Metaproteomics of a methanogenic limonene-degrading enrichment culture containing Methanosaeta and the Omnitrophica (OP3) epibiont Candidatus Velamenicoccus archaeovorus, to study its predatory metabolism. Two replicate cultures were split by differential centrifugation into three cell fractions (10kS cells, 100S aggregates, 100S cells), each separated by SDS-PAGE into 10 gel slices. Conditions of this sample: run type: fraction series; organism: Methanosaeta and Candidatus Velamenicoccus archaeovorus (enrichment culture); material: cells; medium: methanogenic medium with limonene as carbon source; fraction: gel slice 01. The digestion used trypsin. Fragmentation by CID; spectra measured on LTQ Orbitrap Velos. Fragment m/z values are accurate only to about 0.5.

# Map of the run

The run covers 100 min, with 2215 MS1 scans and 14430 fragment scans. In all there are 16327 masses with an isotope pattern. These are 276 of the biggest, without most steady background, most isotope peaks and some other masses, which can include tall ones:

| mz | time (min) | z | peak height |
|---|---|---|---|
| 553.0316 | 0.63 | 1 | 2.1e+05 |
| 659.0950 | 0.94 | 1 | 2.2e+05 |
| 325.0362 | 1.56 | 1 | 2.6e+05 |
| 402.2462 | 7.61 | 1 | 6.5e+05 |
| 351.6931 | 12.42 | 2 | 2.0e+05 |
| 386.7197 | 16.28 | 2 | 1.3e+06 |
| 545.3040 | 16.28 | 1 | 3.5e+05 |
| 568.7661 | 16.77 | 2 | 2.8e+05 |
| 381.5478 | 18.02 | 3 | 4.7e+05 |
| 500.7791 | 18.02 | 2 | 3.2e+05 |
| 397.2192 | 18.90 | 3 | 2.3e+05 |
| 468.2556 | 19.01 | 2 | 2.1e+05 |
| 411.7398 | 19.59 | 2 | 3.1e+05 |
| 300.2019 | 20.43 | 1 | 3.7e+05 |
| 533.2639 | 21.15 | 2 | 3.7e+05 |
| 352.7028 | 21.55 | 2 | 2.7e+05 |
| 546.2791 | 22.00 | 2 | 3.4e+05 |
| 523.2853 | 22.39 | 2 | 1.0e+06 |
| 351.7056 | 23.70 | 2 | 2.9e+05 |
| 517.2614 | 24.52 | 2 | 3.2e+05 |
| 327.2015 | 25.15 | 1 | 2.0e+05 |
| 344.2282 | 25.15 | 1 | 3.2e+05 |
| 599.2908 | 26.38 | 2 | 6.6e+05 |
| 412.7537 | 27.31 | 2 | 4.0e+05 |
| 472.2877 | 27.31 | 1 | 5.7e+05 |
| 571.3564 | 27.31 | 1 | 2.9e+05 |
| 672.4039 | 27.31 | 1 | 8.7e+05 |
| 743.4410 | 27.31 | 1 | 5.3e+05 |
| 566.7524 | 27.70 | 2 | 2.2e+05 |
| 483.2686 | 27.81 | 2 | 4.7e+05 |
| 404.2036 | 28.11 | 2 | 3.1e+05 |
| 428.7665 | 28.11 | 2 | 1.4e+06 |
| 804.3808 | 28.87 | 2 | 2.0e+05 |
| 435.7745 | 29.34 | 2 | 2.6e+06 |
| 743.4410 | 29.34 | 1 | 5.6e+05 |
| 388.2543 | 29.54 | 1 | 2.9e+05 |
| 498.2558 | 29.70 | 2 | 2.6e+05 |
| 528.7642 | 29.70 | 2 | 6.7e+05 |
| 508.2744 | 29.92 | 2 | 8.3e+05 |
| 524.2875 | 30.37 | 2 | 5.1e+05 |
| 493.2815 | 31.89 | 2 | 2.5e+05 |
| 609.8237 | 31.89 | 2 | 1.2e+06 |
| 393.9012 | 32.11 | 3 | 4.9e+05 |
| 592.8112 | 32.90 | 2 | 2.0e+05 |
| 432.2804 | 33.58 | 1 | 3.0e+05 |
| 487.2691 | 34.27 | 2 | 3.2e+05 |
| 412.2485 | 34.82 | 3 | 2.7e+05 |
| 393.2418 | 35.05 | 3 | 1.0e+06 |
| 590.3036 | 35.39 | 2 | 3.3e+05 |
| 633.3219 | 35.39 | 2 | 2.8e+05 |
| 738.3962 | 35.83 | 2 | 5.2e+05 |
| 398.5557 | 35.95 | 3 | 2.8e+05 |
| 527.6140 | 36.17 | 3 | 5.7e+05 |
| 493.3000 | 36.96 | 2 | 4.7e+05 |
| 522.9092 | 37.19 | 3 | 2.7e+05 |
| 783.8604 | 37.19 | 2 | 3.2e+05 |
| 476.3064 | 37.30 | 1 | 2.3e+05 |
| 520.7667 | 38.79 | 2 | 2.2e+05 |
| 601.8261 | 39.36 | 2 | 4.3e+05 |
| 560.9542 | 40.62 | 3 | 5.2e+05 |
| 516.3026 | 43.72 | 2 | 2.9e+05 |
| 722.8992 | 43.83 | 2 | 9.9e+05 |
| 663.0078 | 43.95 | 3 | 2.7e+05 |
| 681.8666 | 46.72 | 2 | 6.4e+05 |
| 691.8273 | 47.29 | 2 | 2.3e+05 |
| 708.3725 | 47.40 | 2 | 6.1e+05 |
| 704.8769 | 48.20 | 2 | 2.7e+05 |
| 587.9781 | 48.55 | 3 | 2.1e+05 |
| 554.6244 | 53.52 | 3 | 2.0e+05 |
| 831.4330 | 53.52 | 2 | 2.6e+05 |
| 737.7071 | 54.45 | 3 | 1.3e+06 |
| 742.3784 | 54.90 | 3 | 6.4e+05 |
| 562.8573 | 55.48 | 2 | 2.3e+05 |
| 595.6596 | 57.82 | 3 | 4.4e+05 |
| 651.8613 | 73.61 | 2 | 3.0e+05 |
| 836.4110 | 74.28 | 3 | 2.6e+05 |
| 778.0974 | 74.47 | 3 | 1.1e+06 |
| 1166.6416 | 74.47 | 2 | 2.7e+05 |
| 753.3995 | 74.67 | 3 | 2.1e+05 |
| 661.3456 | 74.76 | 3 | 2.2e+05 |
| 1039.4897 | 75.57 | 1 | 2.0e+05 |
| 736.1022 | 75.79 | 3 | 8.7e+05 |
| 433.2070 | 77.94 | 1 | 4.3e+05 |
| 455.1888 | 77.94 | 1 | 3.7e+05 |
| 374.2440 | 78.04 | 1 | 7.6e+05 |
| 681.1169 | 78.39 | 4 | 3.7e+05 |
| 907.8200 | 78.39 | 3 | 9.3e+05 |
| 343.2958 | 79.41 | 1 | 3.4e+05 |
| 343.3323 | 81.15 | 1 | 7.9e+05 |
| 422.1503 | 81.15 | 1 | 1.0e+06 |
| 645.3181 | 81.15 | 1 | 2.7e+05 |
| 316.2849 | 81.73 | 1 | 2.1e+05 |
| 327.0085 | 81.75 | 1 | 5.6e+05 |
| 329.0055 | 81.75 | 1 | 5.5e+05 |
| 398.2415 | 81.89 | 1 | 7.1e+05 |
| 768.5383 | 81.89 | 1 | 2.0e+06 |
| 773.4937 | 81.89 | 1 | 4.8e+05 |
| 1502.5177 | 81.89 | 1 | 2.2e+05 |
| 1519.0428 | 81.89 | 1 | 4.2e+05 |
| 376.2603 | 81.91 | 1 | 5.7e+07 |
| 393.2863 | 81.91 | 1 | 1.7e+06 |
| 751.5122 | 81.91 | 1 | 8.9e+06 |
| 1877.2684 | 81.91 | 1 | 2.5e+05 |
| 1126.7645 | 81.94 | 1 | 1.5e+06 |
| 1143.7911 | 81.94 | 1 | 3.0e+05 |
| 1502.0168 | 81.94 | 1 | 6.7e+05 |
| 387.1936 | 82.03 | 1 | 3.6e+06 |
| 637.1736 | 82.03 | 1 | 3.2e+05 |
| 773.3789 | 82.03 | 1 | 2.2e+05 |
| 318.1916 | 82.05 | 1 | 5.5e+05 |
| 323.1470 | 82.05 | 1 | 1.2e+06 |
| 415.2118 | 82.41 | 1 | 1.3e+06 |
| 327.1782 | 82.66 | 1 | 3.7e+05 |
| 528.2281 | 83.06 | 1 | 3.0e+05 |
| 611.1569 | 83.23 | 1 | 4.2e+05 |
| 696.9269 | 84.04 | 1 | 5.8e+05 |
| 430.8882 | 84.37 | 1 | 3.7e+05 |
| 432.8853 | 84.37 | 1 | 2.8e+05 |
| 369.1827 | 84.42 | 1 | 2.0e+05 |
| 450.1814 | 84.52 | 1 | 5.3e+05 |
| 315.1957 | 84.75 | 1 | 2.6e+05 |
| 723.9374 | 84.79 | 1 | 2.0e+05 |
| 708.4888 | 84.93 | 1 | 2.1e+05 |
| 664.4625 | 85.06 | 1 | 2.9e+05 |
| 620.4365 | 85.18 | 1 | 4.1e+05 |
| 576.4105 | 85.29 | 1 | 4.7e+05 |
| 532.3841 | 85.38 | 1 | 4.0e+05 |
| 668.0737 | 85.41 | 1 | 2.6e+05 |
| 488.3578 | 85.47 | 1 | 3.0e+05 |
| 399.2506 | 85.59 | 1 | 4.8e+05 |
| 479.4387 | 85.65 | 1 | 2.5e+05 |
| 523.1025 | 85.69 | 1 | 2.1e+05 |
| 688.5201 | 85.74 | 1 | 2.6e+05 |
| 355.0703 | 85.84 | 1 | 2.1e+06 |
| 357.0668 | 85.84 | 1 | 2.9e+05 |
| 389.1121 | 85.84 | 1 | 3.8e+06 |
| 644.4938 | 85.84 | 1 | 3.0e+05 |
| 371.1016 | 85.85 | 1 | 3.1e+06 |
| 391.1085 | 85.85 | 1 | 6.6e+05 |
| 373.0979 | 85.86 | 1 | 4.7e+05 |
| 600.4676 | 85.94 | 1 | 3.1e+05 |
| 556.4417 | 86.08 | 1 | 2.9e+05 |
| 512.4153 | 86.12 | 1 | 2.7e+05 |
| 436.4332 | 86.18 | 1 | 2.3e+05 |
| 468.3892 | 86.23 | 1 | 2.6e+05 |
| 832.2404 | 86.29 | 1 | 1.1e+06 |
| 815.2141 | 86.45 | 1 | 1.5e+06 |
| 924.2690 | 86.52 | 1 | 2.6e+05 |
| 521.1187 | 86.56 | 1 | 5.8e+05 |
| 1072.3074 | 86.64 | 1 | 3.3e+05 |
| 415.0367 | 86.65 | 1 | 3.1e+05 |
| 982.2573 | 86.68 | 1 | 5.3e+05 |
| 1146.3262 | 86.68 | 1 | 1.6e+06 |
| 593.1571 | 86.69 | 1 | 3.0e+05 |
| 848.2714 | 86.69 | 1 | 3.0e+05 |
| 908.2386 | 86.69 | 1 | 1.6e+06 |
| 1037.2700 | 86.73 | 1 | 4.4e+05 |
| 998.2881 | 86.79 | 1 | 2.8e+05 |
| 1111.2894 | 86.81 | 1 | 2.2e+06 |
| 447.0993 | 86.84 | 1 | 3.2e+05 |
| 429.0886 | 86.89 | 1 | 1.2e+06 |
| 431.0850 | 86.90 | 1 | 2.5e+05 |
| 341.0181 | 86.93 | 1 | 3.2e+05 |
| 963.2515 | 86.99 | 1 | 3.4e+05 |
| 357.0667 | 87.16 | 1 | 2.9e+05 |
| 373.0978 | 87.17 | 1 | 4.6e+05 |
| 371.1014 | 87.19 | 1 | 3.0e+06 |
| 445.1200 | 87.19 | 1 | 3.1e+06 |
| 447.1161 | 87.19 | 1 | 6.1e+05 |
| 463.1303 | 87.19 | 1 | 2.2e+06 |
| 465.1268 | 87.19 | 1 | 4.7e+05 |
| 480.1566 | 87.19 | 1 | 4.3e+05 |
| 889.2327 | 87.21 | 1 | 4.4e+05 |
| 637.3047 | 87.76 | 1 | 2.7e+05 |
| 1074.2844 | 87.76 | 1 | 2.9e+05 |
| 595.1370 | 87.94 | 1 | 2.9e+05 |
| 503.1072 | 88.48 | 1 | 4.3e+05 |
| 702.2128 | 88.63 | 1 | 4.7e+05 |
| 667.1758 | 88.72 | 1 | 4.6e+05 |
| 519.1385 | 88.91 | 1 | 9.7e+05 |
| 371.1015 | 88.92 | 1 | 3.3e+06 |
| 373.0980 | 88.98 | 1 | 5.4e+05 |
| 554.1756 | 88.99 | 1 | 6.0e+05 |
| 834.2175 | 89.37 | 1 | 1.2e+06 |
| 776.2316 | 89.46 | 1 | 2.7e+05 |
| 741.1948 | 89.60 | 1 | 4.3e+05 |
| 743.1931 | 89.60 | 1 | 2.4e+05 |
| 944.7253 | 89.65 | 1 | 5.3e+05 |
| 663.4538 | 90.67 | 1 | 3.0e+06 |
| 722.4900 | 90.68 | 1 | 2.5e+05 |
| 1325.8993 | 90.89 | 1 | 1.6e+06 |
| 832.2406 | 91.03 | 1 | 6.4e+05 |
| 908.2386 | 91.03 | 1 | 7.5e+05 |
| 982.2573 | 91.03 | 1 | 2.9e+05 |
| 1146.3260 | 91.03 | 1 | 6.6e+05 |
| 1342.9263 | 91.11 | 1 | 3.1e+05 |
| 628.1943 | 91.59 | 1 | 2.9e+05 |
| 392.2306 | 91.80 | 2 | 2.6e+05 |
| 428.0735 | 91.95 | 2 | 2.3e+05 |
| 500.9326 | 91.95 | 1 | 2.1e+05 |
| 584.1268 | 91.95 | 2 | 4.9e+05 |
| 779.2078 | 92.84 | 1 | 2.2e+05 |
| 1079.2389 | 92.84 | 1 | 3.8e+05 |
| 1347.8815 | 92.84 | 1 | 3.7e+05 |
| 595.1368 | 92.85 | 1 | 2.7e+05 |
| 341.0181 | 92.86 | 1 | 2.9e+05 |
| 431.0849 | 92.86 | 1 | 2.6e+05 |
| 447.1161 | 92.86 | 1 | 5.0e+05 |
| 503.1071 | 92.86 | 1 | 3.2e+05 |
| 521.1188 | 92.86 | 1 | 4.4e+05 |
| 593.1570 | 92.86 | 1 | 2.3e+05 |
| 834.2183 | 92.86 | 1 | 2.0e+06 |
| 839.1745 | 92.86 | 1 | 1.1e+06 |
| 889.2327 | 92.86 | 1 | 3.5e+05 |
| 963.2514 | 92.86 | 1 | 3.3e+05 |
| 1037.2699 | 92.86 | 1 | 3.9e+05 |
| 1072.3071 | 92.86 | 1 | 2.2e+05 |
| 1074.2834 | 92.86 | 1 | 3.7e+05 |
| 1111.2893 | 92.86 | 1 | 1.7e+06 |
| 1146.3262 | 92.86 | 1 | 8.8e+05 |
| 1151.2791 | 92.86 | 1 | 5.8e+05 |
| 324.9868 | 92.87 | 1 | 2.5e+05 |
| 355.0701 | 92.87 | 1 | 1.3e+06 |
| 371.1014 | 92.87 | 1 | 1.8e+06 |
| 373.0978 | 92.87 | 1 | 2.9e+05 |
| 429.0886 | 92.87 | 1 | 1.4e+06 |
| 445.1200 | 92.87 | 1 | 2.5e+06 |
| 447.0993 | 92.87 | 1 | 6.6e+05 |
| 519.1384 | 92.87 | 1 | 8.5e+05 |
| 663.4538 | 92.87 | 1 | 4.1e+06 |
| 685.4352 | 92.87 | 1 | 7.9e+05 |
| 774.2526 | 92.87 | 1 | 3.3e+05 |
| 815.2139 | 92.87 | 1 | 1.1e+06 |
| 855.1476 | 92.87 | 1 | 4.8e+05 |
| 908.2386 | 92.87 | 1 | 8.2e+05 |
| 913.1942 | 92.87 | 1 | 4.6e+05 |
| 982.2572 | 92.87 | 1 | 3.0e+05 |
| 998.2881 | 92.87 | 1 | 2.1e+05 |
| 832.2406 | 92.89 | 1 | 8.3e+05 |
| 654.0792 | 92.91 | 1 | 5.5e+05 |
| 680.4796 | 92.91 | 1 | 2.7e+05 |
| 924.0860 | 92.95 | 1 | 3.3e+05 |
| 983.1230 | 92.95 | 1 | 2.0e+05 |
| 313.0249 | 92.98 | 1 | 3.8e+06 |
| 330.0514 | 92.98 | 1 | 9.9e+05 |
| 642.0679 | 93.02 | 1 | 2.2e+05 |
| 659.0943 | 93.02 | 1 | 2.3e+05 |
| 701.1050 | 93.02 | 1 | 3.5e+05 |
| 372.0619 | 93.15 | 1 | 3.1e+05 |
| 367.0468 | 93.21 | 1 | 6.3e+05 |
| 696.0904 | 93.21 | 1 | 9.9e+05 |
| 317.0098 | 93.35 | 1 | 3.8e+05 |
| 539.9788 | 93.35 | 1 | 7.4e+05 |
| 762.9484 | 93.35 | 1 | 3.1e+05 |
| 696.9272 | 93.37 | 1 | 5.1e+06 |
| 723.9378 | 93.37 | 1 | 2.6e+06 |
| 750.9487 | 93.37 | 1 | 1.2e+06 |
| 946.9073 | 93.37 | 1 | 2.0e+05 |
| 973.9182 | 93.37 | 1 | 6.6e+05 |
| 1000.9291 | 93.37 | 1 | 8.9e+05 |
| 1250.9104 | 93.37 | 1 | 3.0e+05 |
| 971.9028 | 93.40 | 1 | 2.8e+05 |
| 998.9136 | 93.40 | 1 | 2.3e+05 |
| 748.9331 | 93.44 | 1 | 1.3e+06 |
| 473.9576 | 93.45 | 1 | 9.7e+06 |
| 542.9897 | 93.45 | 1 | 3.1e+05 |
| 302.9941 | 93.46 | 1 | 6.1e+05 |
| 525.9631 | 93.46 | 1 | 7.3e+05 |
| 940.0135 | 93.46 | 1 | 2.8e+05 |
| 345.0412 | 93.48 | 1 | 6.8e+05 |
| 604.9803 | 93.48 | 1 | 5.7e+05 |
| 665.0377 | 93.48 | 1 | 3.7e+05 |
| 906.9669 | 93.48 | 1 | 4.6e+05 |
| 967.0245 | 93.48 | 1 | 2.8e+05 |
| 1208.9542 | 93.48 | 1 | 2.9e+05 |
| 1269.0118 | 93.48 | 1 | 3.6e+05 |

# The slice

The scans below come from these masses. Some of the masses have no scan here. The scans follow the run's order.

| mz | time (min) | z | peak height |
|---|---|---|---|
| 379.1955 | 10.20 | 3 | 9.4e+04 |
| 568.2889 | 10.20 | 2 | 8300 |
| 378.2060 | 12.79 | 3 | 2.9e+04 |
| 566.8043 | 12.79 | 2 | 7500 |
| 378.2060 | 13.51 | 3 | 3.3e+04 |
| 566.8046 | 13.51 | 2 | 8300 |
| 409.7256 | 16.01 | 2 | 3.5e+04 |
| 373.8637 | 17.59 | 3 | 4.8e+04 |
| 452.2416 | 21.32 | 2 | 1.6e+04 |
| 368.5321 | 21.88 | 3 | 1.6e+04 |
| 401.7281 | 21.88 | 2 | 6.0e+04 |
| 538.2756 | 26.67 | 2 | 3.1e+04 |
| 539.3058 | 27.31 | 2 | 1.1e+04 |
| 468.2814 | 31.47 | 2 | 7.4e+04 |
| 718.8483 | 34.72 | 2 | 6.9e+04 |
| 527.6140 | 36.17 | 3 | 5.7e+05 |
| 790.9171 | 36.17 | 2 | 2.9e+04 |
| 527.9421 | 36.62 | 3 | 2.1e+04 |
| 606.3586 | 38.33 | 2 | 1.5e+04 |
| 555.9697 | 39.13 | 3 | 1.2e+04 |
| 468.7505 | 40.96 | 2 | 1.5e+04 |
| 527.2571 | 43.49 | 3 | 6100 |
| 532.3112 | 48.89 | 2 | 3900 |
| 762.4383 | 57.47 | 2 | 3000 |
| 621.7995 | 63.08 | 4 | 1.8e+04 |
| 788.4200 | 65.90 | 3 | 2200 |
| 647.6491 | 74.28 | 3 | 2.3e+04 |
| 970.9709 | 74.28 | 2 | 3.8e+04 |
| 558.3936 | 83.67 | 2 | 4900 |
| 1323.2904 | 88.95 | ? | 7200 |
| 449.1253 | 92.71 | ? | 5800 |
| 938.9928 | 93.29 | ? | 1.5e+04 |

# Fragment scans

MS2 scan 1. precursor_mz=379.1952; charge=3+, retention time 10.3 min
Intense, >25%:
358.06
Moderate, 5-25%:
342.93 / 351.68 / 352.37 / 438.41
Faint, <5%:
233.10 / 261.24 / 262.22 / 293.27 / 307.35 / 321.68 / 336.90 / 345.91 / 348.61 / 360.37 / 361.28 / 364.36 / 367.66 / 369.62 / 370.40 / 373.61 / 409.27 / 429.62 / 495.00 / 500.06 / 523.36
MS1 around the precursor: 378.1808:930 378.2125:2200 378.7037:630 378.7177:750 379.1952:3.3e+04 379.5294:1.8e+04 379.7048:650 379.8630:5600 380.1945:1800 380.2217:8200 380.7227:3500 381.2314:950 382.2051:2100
Fragment matches:
307.35 b5^2
360.37 y6^2
438.41 y7^2
495.00 y8^2
523.36 y4
Best candidate: M[+15.9949]LRPVNM[+15.9949]SR
ID confidence: 0.99

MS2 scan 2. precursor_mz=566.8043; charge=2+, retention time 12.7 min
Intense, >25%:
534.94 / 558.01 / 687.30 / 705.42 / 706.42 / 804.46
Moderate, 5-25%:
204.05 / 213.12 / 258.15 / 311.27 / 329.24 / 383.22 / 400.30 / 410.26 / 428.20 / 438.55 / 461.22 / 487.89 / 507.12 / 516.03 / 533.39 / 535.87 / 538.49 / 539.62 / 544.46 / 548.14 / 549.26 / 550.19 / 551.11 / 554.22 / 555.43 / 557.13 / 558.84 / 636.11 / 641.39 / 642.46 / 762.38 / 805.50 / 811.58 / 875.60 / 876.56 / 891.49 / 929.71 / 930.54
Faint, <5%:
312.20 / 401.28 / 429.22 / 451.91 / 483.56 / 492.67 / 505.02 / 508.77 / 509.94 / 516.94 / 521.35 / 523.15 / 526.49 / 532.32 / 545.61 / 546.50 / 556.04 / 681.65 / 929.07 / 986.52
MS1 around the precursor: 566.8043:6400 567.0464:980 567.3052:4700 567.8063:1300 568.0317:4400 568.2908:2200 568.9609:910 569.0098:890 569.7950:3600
Fragment matches:
258.15 b3
311.27 b4-H2O
329.24 b4
400.30 a5
410.26 b5-H2O
428.20 b5
429.22 b5 M+1
438.55 y8^2
487.89 y9^2
558.01 p-H2O^2
687.30 y6-H2O
705.42 y6
706.42 y6 M+1
804.46 y7
805.50 y7 M+1
875.60 y8
876.56 y8 M+1
986.52 b10
Best candidate: TGVAVPM[+15.9949]KEGK
ID confidence: 0.99

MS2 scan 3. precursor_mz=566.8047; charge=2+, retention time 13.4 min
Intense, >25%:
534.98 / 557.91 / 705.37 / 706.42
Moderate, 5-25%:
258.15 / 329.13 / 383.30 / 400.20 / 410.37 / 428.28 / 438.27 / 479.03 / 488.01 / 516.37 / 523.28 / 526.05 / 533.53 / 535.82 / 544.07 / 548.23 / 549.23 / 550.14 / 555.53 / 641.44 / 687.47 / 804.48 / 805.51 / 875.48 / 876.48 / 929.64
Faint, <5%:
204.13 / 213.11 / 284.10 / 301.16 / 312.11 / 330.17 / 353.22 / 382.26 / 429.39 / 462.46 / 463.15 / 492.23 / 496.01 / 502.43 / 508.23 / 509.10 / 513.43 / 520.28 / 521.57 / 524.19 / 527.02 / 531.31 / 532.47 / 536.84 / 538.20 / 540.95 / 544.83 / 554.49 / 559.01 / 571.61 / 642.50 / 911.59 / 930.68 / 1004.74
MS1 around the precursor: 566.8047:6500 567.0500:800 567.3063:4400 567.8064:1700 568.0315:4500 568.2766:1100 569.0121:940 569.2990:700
Same precursor as scan 2. Recurring here: that scan's b3, b4, b5, y6, y7, y8, y8^2 and y9^2.
Fragment matches:
204.13 y2
258.15 b3
301.16 a4
329.13 b4
353.22 y6^2
428.28 b5
429.39 b5 M+1
438.27 y8^2
488.01 y9^2
516.37 y10^2
557.91 p-H2O^2
687.47 y6-H2O
705.37 y6
706.42 y6 M+1
804.48 y7
805.51 y7 M+1
875.48 y8
876.48 y8 M+1
929.64 b9
930.68 b9 M+1
Best candidate: TGVAVPM[+15.9949]KEGK
ID confidence: 0.99

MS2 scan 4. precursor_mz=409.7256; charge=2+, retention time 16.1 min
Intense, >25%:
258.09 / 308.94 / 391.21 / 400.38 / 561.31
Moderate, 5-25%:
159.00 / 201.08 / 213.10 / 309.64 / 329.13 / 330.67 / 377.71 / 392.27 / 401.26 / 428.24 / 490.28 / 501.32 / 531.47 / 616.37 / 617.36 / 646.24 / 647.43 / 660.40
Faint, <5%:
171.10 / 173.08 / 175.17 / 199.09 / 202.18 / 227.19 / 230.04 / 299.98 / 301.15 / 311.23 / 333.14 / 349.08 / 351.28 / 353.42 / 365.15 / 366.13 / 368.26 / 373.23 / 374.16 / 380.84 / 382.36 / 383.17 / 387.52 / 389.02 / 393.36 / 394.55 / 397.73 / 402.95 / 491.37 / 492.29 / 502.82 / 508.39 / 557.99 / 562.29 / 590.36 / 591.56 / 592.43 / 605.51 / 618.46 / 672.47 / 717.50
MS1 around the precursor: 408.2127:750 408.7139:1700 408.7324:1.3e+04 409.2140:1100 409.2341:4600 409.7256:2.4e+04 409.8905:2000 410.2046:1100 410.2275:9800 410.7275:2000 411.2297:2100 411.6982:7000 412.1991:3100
Relative to scan 2, this peptide measures about 314.16 Da lighter. Recurring here: scan 2's b3, b4 and b5. Shifted by that mass, divided by the ion's charge: that scan's b10 to 672.47 (b7 here), y6 to 391.21 (y3 here), y7 to 490.28 (y4 here), y8 to 561.31 (y5 here), y9^2 to 330.67 (y6^2 here).
Fragment matches:
159.00 b2
258.09 b3
301.15 a4
311.23 b4-H2O
329.13 b4
330.67 y6^2
391.21 y3
392.27 y3 M+1
400.38 p-H2O^2
428.24 b5
490.28 y4
491.37 y4 M+1
561.31 y5
562.29 y5 M+1
660.40 y6
672.47 b7
717.50 y7
Best candidate: TGVAVPM[+15.9949]K
ID confidence: 0.99

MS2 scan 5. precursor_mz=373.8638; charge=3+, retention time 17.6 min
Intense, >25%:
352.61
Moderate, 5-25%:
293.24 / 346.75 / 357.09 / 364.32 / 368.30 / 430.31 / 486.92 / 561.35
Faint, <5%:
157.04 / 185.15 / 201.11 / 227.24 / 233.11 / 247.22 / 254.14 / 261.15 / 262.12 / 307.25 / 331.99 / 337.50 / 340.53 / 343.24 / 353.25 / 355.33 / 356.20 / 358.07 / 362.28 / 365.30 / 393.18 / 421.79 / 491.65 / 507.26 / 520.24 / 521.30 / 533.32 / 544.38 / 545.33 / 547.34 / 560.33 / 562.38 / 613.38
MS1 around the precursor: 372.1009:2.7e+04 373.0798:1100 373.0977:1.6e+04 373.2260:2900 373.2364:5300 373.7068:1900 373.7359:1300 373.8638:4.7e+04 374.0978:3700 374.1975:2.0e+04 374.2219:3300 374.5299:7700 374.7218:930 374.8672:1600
Relative to scan 1, this peptide measures about 15.99 Da lighter. The peaks in common include that scan's b5^2. Moved by the same mass, divided by the ion's charge: scan 1's y4 to 507.26, y6^2 to 352.61, y8^2 to 486.92.
Fragment matches:
233.11 a2
261.15 b2
262.12 y2
307.25 b5^2
352.61 y6^2
364.32 b6^2
393.18 y3
486.92 y8^2
507.26 y4
Best candidate: M[+15.9949]LRPVNMSR
ID confidence: 0.99

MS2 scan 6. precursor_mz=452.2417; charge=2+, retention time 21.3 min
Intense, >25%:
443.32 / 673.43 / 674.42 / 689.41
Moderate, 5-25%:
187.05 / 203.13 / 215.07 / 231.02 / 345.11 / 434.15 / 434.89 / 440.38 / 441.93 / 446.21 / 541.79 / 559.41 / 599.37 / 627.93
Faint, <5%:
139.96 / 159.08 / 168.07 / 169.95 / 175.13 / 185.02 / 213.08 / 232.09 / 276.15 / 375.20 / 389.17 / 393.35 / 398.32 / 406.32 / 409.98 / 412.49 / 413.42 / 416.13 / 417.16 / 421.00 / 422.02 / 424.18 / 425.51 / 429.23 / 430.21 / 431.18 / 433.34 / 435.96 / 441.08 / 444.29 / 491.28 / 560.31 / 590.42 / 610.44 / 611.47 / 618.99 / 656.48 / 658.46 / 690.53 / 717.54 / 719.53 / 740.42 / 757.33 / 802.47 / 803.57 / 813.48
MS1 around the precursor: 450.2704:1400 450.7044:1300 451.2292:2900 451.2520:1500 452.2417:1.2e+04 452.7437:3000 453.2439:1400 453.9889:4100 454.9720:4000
Fragment matches:
203.13 a2
231.02 b2
276.15 y2
345.11 b3
389.17 y3
441.08 b4-NH3
443.32 p-H2O^2
446.21 y4
559.41 y5
560.31 y5 M+1
673.43 y6
674.42 y6 M+1
740.42 b7-NH3
757.33 b7
802.47 y7
Best candidate: TENIGIEK
ID confidence: 0.50
Alternative assignments: TENLGLEK 0.50

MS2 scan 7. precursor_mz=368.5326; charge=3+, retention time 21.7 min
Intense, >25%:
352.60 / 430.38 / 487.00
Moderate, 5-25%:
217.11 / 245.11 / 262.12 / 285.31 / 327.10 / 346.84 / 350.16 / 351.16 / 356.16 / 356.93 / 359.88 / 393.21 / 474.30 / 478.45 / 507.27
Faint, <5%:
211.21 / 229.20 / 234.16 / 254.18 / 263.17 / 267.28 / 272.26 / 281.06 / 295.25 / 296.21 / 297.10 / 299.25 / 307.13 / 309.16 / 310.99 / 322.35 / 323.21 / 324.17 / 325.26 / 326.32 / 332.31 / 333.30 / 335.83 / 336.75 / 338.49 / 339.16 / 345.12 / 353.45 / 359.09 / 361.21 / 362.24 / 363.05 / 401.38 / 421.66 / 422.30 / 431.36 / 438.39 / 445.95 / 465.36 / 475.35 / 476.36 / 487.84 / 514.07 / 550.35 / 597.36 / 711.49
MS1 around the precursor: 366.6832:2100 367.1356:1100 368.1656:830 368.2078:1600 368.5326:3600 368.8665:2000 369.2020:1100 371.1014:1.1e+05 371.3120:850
Compared with scan 5, the neutral mass is about 15.99 Da lighter. Shared peaks include scan 5's y2, y3, y4, y6^2 and y8^2. Shifted by that mass, divided by the ion's charge: scan 5's b6^2 to 356.16.
Fragment matches:
217.11 a2
254.18 y4^2
262.12 y2
352.60 y6^2
356.16 b6^2
393.21 y3
430.38 y7^2
487.00 y8^2
507.27 y4
597.36 b5
711.49 b6
Best candidate: MLRPVNMSR
ID confidence: 0.99

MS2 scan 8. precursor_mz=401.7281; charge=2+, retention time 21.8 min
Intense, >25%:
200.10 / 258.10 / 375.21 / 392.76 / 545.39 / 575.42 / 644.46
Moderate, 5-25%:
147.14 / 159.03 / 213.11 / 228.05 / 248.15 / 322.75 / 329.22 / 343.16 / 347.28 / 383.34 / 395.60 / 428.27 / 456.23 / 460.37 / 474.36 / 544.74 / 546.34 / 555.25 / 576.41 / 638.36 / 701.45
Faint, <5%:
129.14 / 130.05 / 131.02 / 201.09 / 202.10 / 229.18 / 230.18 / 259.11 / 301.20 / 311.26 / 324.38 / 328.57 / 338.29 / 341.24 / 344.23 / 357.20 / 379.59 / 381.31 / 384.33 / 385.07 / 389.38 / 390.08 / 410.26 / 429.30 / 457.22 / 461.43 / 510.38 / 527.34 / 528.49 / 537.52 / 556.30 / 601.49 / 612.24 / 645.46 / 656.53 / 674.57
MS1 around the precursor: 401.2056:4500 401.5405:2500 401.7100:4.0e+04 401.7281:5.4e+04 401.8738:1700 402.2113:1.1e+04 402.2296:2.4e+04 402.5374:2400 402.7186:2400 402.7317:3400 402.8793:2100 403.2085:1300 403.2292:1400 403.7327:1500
Compared with scan 4, the neutral mass is about 16.00 Da lighter. The peaks in common include that scan's b2, b3, b4 and b5. Shifted by that mass, divided by the ion's charge: scan 4's y3 to 375.21, y4 to 474.36, y5 to 545.39, y6 to 644.46, y6^2 to 322.75.
Fragment matches:
129.14 y1-H2O
147.14 y1
159.03 b2
230.18 a3
258.10 b3
301.20 a4
322.75 y6^2
329.22 b4
375.21 y3
392.76 p-H2O^2
410.26 b5-H2O
428.27 b5
429.30 b5 M+1
474.36 y4
545.39 y5
546.34 y5 M+1
638.36 b7-H2O
644.46 y6
645.46 y6 M+1
701.45 y7
Best candidate: TGVAVPMK
ID confidence: 0.99

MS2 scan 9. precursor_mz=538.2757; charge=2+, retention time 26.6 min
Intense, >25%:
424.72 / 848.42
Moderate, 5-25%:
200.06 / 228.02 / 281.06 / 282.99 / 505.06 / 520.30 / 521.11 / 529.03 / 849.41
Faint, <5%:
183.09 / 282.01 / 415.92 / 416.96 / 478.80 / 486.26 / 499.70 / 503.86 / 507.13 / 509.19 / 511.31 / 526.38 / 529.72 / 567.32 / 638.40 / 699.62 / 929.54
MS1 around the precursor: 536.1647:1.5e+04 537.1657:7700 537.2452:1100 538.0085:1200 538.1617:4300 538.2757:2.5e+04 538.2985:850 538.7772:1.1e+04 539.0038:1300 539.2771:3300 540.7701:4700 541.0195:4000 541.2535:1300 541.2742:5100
Fragment matches:
200.06 a2
228.02 b2
424.72 y8^2
529.03 p-H2O^2
848.42 y8
849.41 y8 M+1
Best candidate: NIPLADASM[+15.9949]K
ID confidence: 0.90

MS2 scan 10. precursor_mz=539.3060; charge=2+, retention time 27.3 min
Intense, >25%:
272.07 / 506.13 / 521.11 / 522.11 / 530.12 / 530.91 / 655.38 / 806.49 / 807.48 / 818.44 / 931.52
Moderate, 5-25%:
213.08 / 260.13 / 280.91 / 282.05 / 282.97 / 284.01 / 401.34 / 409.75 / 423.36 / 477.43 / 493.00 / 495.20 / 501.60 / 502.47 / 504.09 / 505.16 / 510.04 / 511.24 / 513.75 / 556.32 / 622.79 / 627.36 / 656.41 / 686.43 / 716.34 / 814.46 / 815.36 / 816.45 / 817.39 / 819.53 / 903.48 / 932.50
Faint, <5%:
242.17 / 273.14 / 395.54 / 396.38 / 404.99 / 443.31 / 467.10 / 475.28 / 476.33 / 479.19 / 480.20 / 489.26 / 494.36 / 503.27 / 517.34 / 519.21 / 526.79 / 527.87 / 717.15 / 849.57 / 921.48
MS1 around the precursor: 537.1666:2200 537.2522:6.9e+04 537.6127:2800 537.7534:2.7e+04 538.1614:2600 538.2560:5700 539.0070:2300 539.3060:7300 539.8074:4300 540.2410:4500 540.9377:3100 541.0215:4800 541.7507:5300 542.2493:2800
Fragment matches:
242.17 y2-H2O
260.13 y2
272.07 b2
423.36 y3
443.31 b4
530.12 p-H2O^2
556.32 b5
627.36 a6
655.38 b6
656.41 b6 M+1
806.49 y7
807.48 y7 M+1
818.44 b7
819.53 b7 M+1
921.48 y8
931.52 b8
932.50 b8 M+1
Best candidate: RN[+0.9840]GNLVYLK
ID confidence: 0.95

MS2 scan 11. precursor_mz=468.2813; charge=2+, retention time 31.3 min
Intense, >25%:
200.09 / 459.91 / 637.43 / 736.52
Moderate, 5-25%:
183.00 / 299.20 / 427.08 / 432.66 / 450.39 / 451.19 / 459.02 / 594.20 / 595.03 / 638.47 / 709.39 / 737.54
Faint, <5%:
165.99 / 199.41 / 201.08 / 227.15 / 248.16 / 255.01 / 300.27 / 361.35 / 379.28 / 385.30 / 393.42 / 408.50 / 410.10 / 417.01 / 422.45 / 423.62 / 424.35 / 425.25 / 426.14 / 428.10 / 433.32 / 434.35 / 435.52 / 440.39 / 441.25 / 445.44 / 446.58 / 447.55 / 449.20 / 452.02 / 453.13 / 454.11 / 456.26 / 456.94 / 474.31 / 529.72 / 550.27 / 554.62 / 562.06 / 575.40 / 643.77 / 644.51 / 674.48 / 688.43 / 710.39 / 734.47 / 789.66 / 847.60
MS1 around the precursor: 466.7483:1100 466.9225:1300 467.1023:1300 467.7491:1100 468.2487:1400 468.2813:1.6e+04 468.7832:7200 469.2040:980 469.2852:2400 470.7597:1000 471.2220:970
Fragment matches:
183.00 b2-NH3
200.09 b2
248.16 y2
299.20 b3
361.35 y3
434.35 a4
459.02 p-H2O^2
575.40 b5
637.43 y5
638.47 y5 M+1
688.43 b6
736.52 y6
737.54 y6 M+1
Best candidate: AQVYILTK
ID confidence: 0.99

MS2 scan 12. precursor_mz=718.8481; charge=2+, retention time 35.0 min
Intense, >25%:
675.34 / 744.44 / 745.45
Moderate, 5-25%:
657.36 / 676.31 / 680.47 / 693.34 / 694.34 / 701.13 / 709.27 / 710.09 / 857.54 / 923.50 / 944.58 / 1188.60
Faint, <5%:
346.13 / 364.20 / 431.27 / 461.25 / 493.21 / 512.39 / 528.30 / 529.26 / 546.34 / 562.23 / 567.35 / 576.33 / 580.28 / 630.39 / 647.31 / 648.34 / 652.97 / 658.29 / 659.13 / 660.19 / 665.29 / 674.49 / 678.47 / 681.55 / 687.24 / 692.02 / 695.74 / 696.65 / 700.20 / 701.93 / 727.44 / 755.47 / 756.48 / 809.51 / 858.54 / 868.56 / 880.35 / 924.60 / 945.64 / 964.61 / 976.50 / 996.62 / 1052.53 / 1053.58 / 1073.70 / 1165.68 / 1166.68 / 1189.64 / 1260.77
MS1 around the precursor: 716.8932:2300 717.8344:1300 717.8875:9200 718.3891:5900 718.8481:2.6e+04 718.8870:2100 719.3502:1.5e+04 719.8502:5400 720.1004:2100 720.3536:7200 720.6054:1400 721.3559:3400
Fragment matches: no ion series assigned
Best candidate: unassigned

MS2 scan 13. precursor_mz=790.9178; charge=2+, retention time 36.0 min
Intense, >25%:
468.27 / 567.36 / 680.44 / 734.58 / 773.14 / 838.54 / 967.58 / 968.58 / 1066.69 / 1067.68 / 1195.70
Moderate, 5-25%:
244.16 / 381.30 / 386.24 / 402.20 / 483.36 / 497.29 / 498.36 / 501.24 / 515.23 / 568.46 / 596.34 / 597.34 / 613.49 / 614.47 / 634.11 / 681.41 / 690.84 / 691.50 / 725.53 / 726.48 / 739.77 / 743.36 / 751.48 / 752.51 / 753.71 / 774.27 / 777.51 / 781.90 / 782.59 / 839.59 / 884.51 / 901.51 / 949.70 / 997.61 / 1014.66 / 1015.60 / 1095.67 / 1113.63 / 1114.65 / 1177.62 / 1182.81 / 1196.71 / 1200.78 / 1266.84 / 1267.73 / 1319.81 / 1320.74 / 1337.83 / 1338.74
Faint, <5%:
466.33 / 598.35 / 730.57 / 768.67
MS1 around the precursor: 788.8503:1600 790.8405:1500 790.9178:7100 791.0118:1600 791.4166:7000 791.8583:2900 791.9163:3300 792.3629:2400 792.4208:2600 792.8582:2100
Fragment matches:
244.16 y2
381.30 y3
386.24 b4
468.27 y4
497.29 b5-H2O
498.36 b5-NH3
515.23 b5
567.36 y5
568.46 y5 M+1
596.34 b6-H2O
614.47 b6
634.11 y12^2
680.44 y6
690.84 y13^2
725.53 y14-H2O^2 or b7-H2O
734.58 y14^2
743.36 b7
751.48 y7
752.51 y7 M+1
781.90 p-H2O^2
838.54 y8
839.59 y8 M+1
884.51 b9-NH3
901.51 b9
967.58 y9
968.58 y9 M+1
997.61 b10-NH3
1014.66 b10
1015.60 b10 M+1
1066.69 y10
1067.68 y10 M+1
1095.67 b11-H2O
1113.63 b11
1114.65 b11 M+1
1177.62 y11-H2O
1195.70 y11
1196.71 y11 M+1
1200.78 b12
1266.84 y12
1267.73 y12 M+1
1319.81 b13-H2O
1337.83 b13
1338.74 b13 M+1
Best candidate: ISNAEVESALVSHPK
ID confidence: 0.99

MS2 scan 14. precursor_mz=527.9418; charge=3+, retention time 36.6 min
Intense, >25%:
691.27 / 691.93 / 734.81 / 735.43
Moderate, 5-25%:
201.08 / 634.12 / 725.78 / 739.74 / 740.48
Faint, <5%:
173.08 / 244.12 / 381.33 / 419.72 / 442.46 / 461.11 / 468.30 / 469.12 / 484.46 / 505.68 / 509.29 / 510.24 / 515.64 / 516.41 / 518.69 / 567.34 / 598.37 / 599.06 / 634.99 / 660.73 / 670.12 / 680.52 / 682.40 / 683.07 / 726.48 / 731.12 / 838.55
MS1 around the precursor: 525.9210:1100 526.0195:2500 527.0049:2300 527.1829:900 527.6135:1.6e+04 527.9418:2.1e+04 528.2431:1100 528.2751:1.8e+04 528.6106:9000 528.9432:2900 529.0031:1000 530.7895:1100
Against scan 13, the neutral mass is about 0.98 Da heavier. The peaks in common include that scan's y4, y5, y6, y12^2, y13^2 and y14^2.
Fragment matches:
173.08 a2
201.08 b2
468.30 y4
516.41 b5
567.34 y5
634.12 y12^2
680.52 y6
691.27 y13^2
725.78 y14-H2O^2
734.81 y14^2
Best candidate: ISN[+0.9840]AEVESALVSHPK
ID confidence: 0.95

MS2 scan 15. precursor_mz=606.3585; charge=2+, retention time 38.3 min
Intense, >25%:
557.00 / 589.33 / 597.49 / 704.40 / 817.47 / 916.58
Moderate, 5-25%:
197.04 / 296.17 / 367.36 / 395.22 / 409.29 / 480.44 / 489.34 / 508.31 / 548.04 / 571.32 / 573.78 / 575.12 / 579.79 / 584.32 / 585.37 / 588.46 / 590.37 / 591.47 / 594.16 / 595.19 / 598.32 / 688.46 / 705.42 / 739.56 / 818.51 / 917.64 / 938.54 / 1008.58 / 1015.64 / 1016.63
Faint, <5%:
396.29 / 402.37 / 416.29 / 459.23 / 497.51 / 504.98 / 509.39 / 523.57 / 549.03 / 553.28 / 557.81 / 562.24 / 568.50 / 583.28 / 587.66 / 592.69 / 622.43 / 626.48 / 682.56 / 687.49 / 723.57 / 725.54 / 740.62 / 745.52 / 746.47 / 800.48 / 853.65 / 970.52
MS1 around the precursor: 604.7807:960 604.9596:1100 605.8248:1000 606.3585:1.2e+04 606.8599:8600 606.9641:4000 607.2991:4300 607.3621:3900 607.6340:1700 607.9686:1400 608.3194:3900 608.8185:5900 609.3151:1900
Fragment matches:
296.17 b3
367.36 a4
395.22 b4
396.29 b4 M+1
402.37 y3
409.29 y7^2
489.34 y4
508.31 b5 or y9^2
548.04 y10-H2O^2
557.00 y10^2
590.37 y5
591.47 y5 M+1
597.49 p-H2O^2
622.43 b6
704.40 y6
723.57 b7
800.48 y7-NH3
817.47 y7
818.51 y7 M+1
916.58 y8
917.64 y8 M+1
1015.64 y9
1016.63 y9 M+1
Best candidate: VPVVINTSLNR
ID confidence: 0.99

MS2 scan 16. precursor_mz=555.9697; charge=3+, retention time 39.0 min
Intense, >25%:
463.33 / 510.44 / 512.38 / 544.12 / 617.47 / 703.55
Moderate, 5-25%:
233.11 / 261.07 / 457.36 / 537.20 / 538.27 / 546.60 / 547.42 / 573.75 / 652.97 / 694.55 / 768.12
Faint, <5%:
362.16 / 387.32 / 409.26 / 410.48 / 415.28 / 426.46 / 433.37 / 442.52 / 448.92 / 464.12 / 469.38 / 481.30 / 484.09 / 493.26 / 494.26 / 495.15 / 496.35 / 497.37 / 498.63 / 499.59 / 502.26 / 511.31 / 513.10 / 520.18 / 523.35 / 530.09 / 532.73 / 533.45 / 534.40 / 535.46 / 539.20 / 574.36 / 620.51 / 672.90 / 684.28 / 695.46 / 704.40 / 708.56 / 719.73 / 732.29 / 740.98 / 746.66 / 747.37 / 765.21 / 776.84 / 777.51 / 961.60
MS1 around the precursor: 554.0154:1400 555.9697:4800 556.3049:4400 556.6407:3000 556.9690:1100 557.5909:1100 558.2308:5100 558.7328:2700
Fragment matches:
233.11 a2
261.07 b2
362.16 b3
463.33 y13-H2O^3
481.30 y8^2
502.26 b5-H2O
512.38 y14-H2O^3
537.20 y4
573.75 y10^2
617.47 y11^2
652.97 y12^2
703.55 y13^2
765.21 y6
768.12 y14-H2O^2
776.84 y14^2
Best candidate: IFTASGKPVLDQYAR
ID confidence: 0.99

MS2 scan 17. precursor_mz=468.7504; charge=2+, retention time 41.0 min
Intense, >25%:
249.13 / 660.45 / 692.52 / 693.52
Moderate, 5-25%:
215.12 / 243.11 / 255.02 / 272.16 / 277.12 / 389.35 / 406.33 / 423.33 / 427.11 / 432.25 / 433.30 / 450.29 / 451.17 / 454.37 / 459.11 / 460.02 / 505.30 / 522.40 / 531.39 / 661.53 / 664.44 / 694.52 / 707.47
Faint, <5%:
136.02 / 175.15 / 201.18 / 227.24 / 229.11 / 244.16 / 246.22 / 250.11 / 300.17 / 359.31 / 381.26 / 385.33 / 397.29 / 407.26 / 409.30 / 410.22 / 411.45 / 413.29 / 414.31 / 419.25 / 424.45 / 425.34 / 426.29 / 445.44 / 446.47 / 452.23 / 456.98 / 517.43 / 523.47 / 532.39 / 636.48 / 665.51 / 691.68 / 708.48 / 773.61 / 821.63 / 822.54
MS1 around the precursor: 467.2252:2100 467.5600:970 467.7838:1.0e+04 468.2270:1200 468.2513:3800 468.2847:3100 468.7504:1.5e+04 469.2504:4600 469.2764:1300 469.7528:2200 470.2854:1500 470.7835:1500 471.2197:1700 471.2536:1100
Fragment matches:
175.15 y1
246.22 y2
249.13 a2
277.12 b2
406.33 b3
407.26 b3 M+1
414.31 y3-H2O
432.25 y3
433.30 y3 M+1
460.02 p-H2O^2
505.30 b4
531.39 y4
532.39 y4 M+1
660.45 y5
661.53 y5 M+1
Best candidate: YIEVWAR
ID confidence: 0.99

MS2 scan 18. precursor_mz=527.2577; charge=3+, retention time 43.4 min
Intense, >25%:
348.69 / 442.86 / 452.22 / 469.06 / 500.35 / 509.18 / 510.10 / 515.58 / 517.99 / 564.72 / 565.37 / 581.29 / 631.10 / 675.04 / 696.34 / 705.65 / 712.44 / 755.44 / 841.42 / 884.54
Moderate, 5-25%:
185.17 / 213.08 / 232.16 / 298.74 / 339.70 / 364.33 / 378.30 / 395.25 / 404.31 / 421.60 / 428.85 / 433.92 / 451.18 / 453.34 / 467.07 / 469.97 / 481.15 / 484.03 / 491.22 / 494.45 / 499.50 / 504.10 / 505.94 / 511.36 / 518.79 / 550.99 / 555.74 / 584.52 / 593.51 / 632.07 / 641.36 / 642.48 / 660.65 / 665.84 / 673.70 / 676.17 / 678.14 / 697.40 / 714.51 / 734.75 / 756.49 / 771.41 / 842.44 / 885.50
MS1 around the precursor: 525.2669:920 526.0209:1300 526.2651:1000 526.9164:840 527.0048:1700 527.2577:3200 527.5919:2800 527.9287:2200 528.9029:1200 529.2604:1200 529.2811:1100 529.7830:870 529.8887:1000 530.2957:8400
Fragment matches:
232.16 y2
348.69 y6^2
378.30 b7^2 or y3-NH3
395.25 y3
433.92 b8-H2O^2
442.86 b8^2
452.22 y4
453.34 y4 M+1
500.35 b9^2
564.72 b10^2
581.29 y5
593.51 b11^2
641.36 y11^2
642.48 b6
675.04 b12^2
696.34 y6
697.40 y6 M+1
705.65 y12^2
755.44 b7
756.49 b7 M+1
884.54 b8
885.50 b8 M+1
Best candidate: GIKIDDLEDEGYGR
ID confidence: 0.99

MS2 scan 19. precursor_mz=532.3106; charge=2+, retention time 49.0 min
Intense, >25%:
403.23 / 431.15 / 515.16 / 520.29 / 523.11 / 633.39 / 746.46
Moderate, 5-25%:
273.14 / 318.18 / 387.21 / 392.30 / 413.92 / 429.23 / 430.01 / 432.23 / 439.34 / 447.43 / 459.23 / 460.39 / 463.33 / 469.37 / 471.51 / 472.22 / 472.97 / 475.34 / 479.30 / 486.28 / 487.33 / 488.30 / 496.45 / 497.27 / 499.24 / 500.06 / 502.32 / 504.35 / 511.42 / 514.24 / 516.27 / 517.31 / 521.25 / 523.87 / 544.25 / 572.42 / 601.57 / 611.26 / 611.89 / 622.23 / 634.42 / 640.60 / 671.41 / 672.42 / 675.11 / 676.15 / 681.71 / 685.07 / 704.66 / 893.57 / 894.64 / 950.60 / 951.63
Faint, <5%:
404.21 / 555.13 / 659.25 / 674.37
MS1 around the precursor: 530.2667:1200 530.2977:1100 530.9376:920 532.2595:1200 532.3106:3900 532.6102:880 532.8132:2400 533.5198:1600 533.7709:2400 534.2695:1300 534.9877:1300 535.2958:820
Fragment matches:
318.18 b3
392.30 y4
403.23 a4
431.15 b4
432.23 b4 M+1
447.43 y9^2
463.33 y5
502.32 y6-H2O
520.29 y6
521.25 y6 M+1
523.11 p-H2O^2
544.25 b5
633.39 y7
634.42 y7 M+1
672.42 b7
746.46 y8
893.57 y9
894.64 y9 M+1
950.60 y10
951.63 y10 M+1
Best candidate: IGFLLGAGTSK
ID confidence: 0.99

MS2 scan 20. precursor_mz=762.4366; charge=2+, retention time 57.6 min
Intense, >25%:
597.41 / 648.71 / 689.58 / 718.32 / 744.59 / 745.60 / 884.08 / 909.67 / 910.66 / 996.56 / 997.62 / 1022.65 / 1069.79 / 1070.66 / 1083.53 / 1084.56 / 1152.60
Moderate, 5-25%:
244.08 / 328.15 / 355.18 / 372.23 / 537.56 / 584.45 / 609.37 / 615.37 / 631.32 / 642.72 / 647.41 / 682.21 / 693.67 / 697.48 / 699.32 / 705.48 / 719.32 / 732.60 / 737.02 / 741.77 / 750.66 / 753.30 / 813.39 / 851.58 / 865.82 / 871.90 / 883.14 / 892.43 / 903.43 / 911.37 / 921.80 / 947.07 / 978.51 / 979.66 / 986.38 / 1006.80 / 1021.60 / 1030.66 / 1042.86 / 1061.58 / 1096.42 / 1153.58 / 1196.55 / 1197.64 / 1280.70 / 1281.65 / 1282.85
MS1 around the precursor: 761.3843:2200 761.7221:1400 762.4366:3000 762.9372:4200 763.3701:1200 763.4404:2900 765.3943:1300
Fragment matches:
244.08 y2
328.15 b3
355.18 y3-NH3
372.23 y3
584.45 y5
597.41 b6-H2O
615.37 b6
697.48 y6
753.30 p-H2O^2
909.67 y8
910.66 y8 M+1
978.51 y9-H2O
979.66 y9-H2O M+1
996.56 y9
997.62 y9 M+1
1083.53 y10
1084.56 y10 M+1
1152.60 b11
1153.58 b11 M+1
1196.55 y11
1280.70 b12
Best candidate: LDVISSPDILVQPK
ID confidence: 0.99

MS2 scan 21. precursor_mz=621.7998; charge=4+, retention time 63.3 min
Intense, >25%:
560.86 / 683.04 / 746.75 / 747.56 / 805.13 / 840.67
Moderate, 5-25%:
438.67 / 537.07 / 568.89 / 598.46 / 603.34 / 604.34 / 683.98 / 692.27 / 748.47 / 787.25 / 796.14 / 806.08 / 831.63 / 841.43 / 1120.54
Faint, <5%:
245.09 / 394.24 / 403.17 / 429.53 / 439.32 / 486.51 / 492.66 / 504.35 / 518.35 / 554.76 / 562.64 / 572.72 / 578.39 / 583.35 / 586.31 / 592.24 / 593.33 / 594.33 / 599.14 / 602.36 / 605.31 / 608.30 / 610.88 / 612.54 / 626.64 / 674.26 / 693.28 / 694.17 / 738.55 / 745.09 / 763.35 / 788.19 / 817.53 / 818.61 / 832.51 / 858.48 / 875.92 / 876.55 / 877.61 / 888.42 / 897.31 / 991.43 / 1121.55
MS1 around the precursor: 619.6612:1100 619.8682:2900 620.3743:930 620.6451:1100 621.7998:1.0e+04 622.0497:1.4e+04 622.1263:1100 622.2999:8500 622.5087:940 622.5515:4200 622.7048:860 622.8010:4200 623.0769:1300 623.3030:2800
Fragment matches:
537.07 y13^3
560.86 b11^2 or y14^3
568.89 y9^2
598.46 y15^3
602.36 y5
603.34 b6-H2O
608.30 b12-H2O^2
683.04 y11^2
692.27 b7
693.28 b7 M+1
746.75 y20^3
747.56 y12^2
787.25 b8-H2O or b15-H2O^2
805.13 y13^2
831.63 y14-H2O^2
840.67 y14^2
858.48 b9-H2O
897.31 y15^2
991.43 b10
1120.54 b11
1121.55 b11 M+1
Best candidate: VFSGDDALADEIDDQYKIDINK
ID confidence: 0.99

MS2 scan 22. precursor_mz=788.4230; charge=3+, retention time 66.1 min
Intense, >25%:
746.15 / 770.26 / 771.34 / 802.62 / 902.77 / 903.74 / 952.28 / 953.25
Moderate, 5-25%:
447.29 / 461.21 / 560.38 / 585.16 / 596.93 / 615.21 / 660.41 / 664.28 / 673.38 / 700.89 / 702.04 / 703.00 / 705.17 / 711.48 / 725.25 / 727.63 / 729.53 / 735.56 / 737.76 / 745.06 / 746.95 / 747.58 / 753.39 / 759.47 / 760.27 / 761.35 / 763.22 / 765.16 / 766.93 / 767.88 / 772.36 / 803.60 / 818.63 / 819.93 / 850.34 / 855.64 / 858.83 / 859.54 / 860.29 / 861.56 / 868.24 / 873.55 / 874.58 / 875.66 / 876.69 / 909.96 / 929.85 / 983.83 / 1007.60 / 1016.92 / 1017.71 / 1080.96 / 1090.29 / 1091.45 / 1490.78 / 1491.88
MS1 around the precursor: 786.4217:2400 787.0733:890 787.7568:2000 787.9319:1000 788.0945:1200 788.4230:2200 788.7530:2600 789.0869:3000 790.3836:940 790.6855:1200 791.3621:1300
Fragment matches:
461.21 b4
560.38 b5
746.15 y13^2
753.39 b14^2
759.47 y6
802.62 y14^2
855.64 b8-H2O
873.55 b8
902.77 y16^2
952.28 y17^2
1016.92 y18^2
1090.29 y19^2
1490.78 y13
Best candidate: SPFEVSLIPGTTYIVEEEKPK
ID confidence: 0.90

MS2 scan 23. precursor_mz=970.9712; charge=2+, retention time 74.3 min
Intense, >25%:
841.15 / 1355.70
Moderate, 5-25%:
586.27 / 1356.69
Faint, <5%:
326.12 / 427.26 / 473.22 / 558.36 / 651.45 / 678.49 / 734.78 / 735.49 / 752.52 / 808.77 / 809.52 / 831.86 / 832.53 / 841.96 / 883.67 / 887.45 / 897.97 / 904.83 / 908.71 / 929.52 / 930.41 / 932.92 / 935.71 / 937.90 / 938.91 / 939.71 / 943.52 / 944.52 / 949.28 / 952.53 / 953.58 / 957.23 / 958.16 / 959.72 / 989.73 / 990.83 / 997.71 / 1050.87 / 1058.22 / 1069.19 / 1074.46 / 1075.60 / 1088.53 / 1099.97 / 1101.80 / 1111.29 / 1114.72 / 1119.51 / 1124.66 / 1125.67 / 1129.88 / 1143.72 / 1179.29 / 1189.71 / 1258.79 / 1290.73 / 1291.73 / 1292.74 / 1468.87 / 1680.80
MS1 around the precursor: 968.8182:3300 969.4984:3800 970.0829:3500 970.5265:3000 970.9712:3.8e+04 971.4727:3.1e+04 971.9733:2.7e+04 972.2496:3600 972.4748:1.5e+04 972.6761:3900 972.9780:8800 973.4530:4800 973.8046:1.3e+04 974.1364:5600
Fragment matches:
473.22 b4
558.36 a5
586.27 b5
651.45 y5
678.49 y11^2
734.78 y12^2
831.86 y14-H2O^2
841.15 y14^2
1074.46 b9
1075.60 b9 M+1
1355.70 y11
1356.69 y11 M+1
Best candidate: FLPDIPDEM[+15.9949]DTPFIFK
ID confidence: 0.99

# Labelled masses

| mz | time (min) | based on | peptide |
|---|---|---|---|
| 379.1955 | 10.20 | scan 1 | M[+15.9949]LRPVNM[+15.9949]SR |
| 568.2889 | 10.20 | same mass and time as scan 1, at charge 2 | M[+15.9949]LRPVNM[+15.9949]SR |
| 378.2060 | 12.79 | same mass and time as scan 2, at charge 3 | TGVAVPM[+15.9949]KEGK |
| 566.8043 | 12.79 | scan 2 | TGVAVPM[+15.9949]KEGK |
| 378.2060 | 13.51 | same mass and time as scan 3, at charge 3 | TGVAVPM[+15.9949]KEGK |
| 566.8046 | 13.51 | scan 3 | TGVAVPM[+15.9949]KEGK |
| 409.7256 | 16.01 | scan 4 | TGVAVPM[+15.9949]K |
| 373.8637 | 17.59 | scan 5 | M[+15.9949]LRPVNMSR |
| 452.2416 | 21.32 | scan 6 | TENIGIEK (I or L uncertain) |
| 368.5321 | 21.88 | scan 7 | MLRPVNMSR |
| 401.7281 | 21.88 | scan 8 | TGVAVPMK |
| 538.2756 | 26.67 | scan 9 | NIPLADASM[+15.9949]K |
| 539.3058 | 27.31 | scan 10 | RN[+0.9840]GNLVYLK |
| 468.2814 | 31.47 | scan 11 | AQVYILTK |
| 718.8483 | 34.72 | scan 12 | unknown |
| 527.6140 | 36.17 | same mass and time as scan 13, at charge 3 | ISNAEVESALVSHPK |
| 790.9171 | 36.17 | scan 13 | ISNAEVESALVSHPK |
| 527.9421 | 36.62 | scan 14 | ISN[+0.9840]AEVESALVSHPK |
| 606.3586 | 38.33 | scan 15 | VPVVINTSLNR |
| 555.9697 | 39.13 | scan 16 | IFTASGKPVLDQYAR |
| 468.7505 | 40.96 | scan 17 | YIEVWAR |
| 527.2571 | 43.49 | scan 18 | GIKIDDLEDEGYGR |
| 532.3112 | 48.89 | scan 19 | IGFLLGAGTSK |
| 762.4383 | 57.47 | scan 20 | LDVISSPDILVQPK |
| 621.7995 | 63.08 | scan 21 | VFSGDDALADEIDDQYKIDINK |
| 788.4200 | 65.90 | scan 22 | SPFEVSLIPGTTYIVEEEKPK |
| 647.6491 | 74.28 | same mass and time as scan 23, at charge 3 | FLPDIPDEM[+15.9949]DTPFIFK |
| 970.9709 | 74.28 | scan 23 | FLPDIPDEM[+15.9949]DTPFIFK |
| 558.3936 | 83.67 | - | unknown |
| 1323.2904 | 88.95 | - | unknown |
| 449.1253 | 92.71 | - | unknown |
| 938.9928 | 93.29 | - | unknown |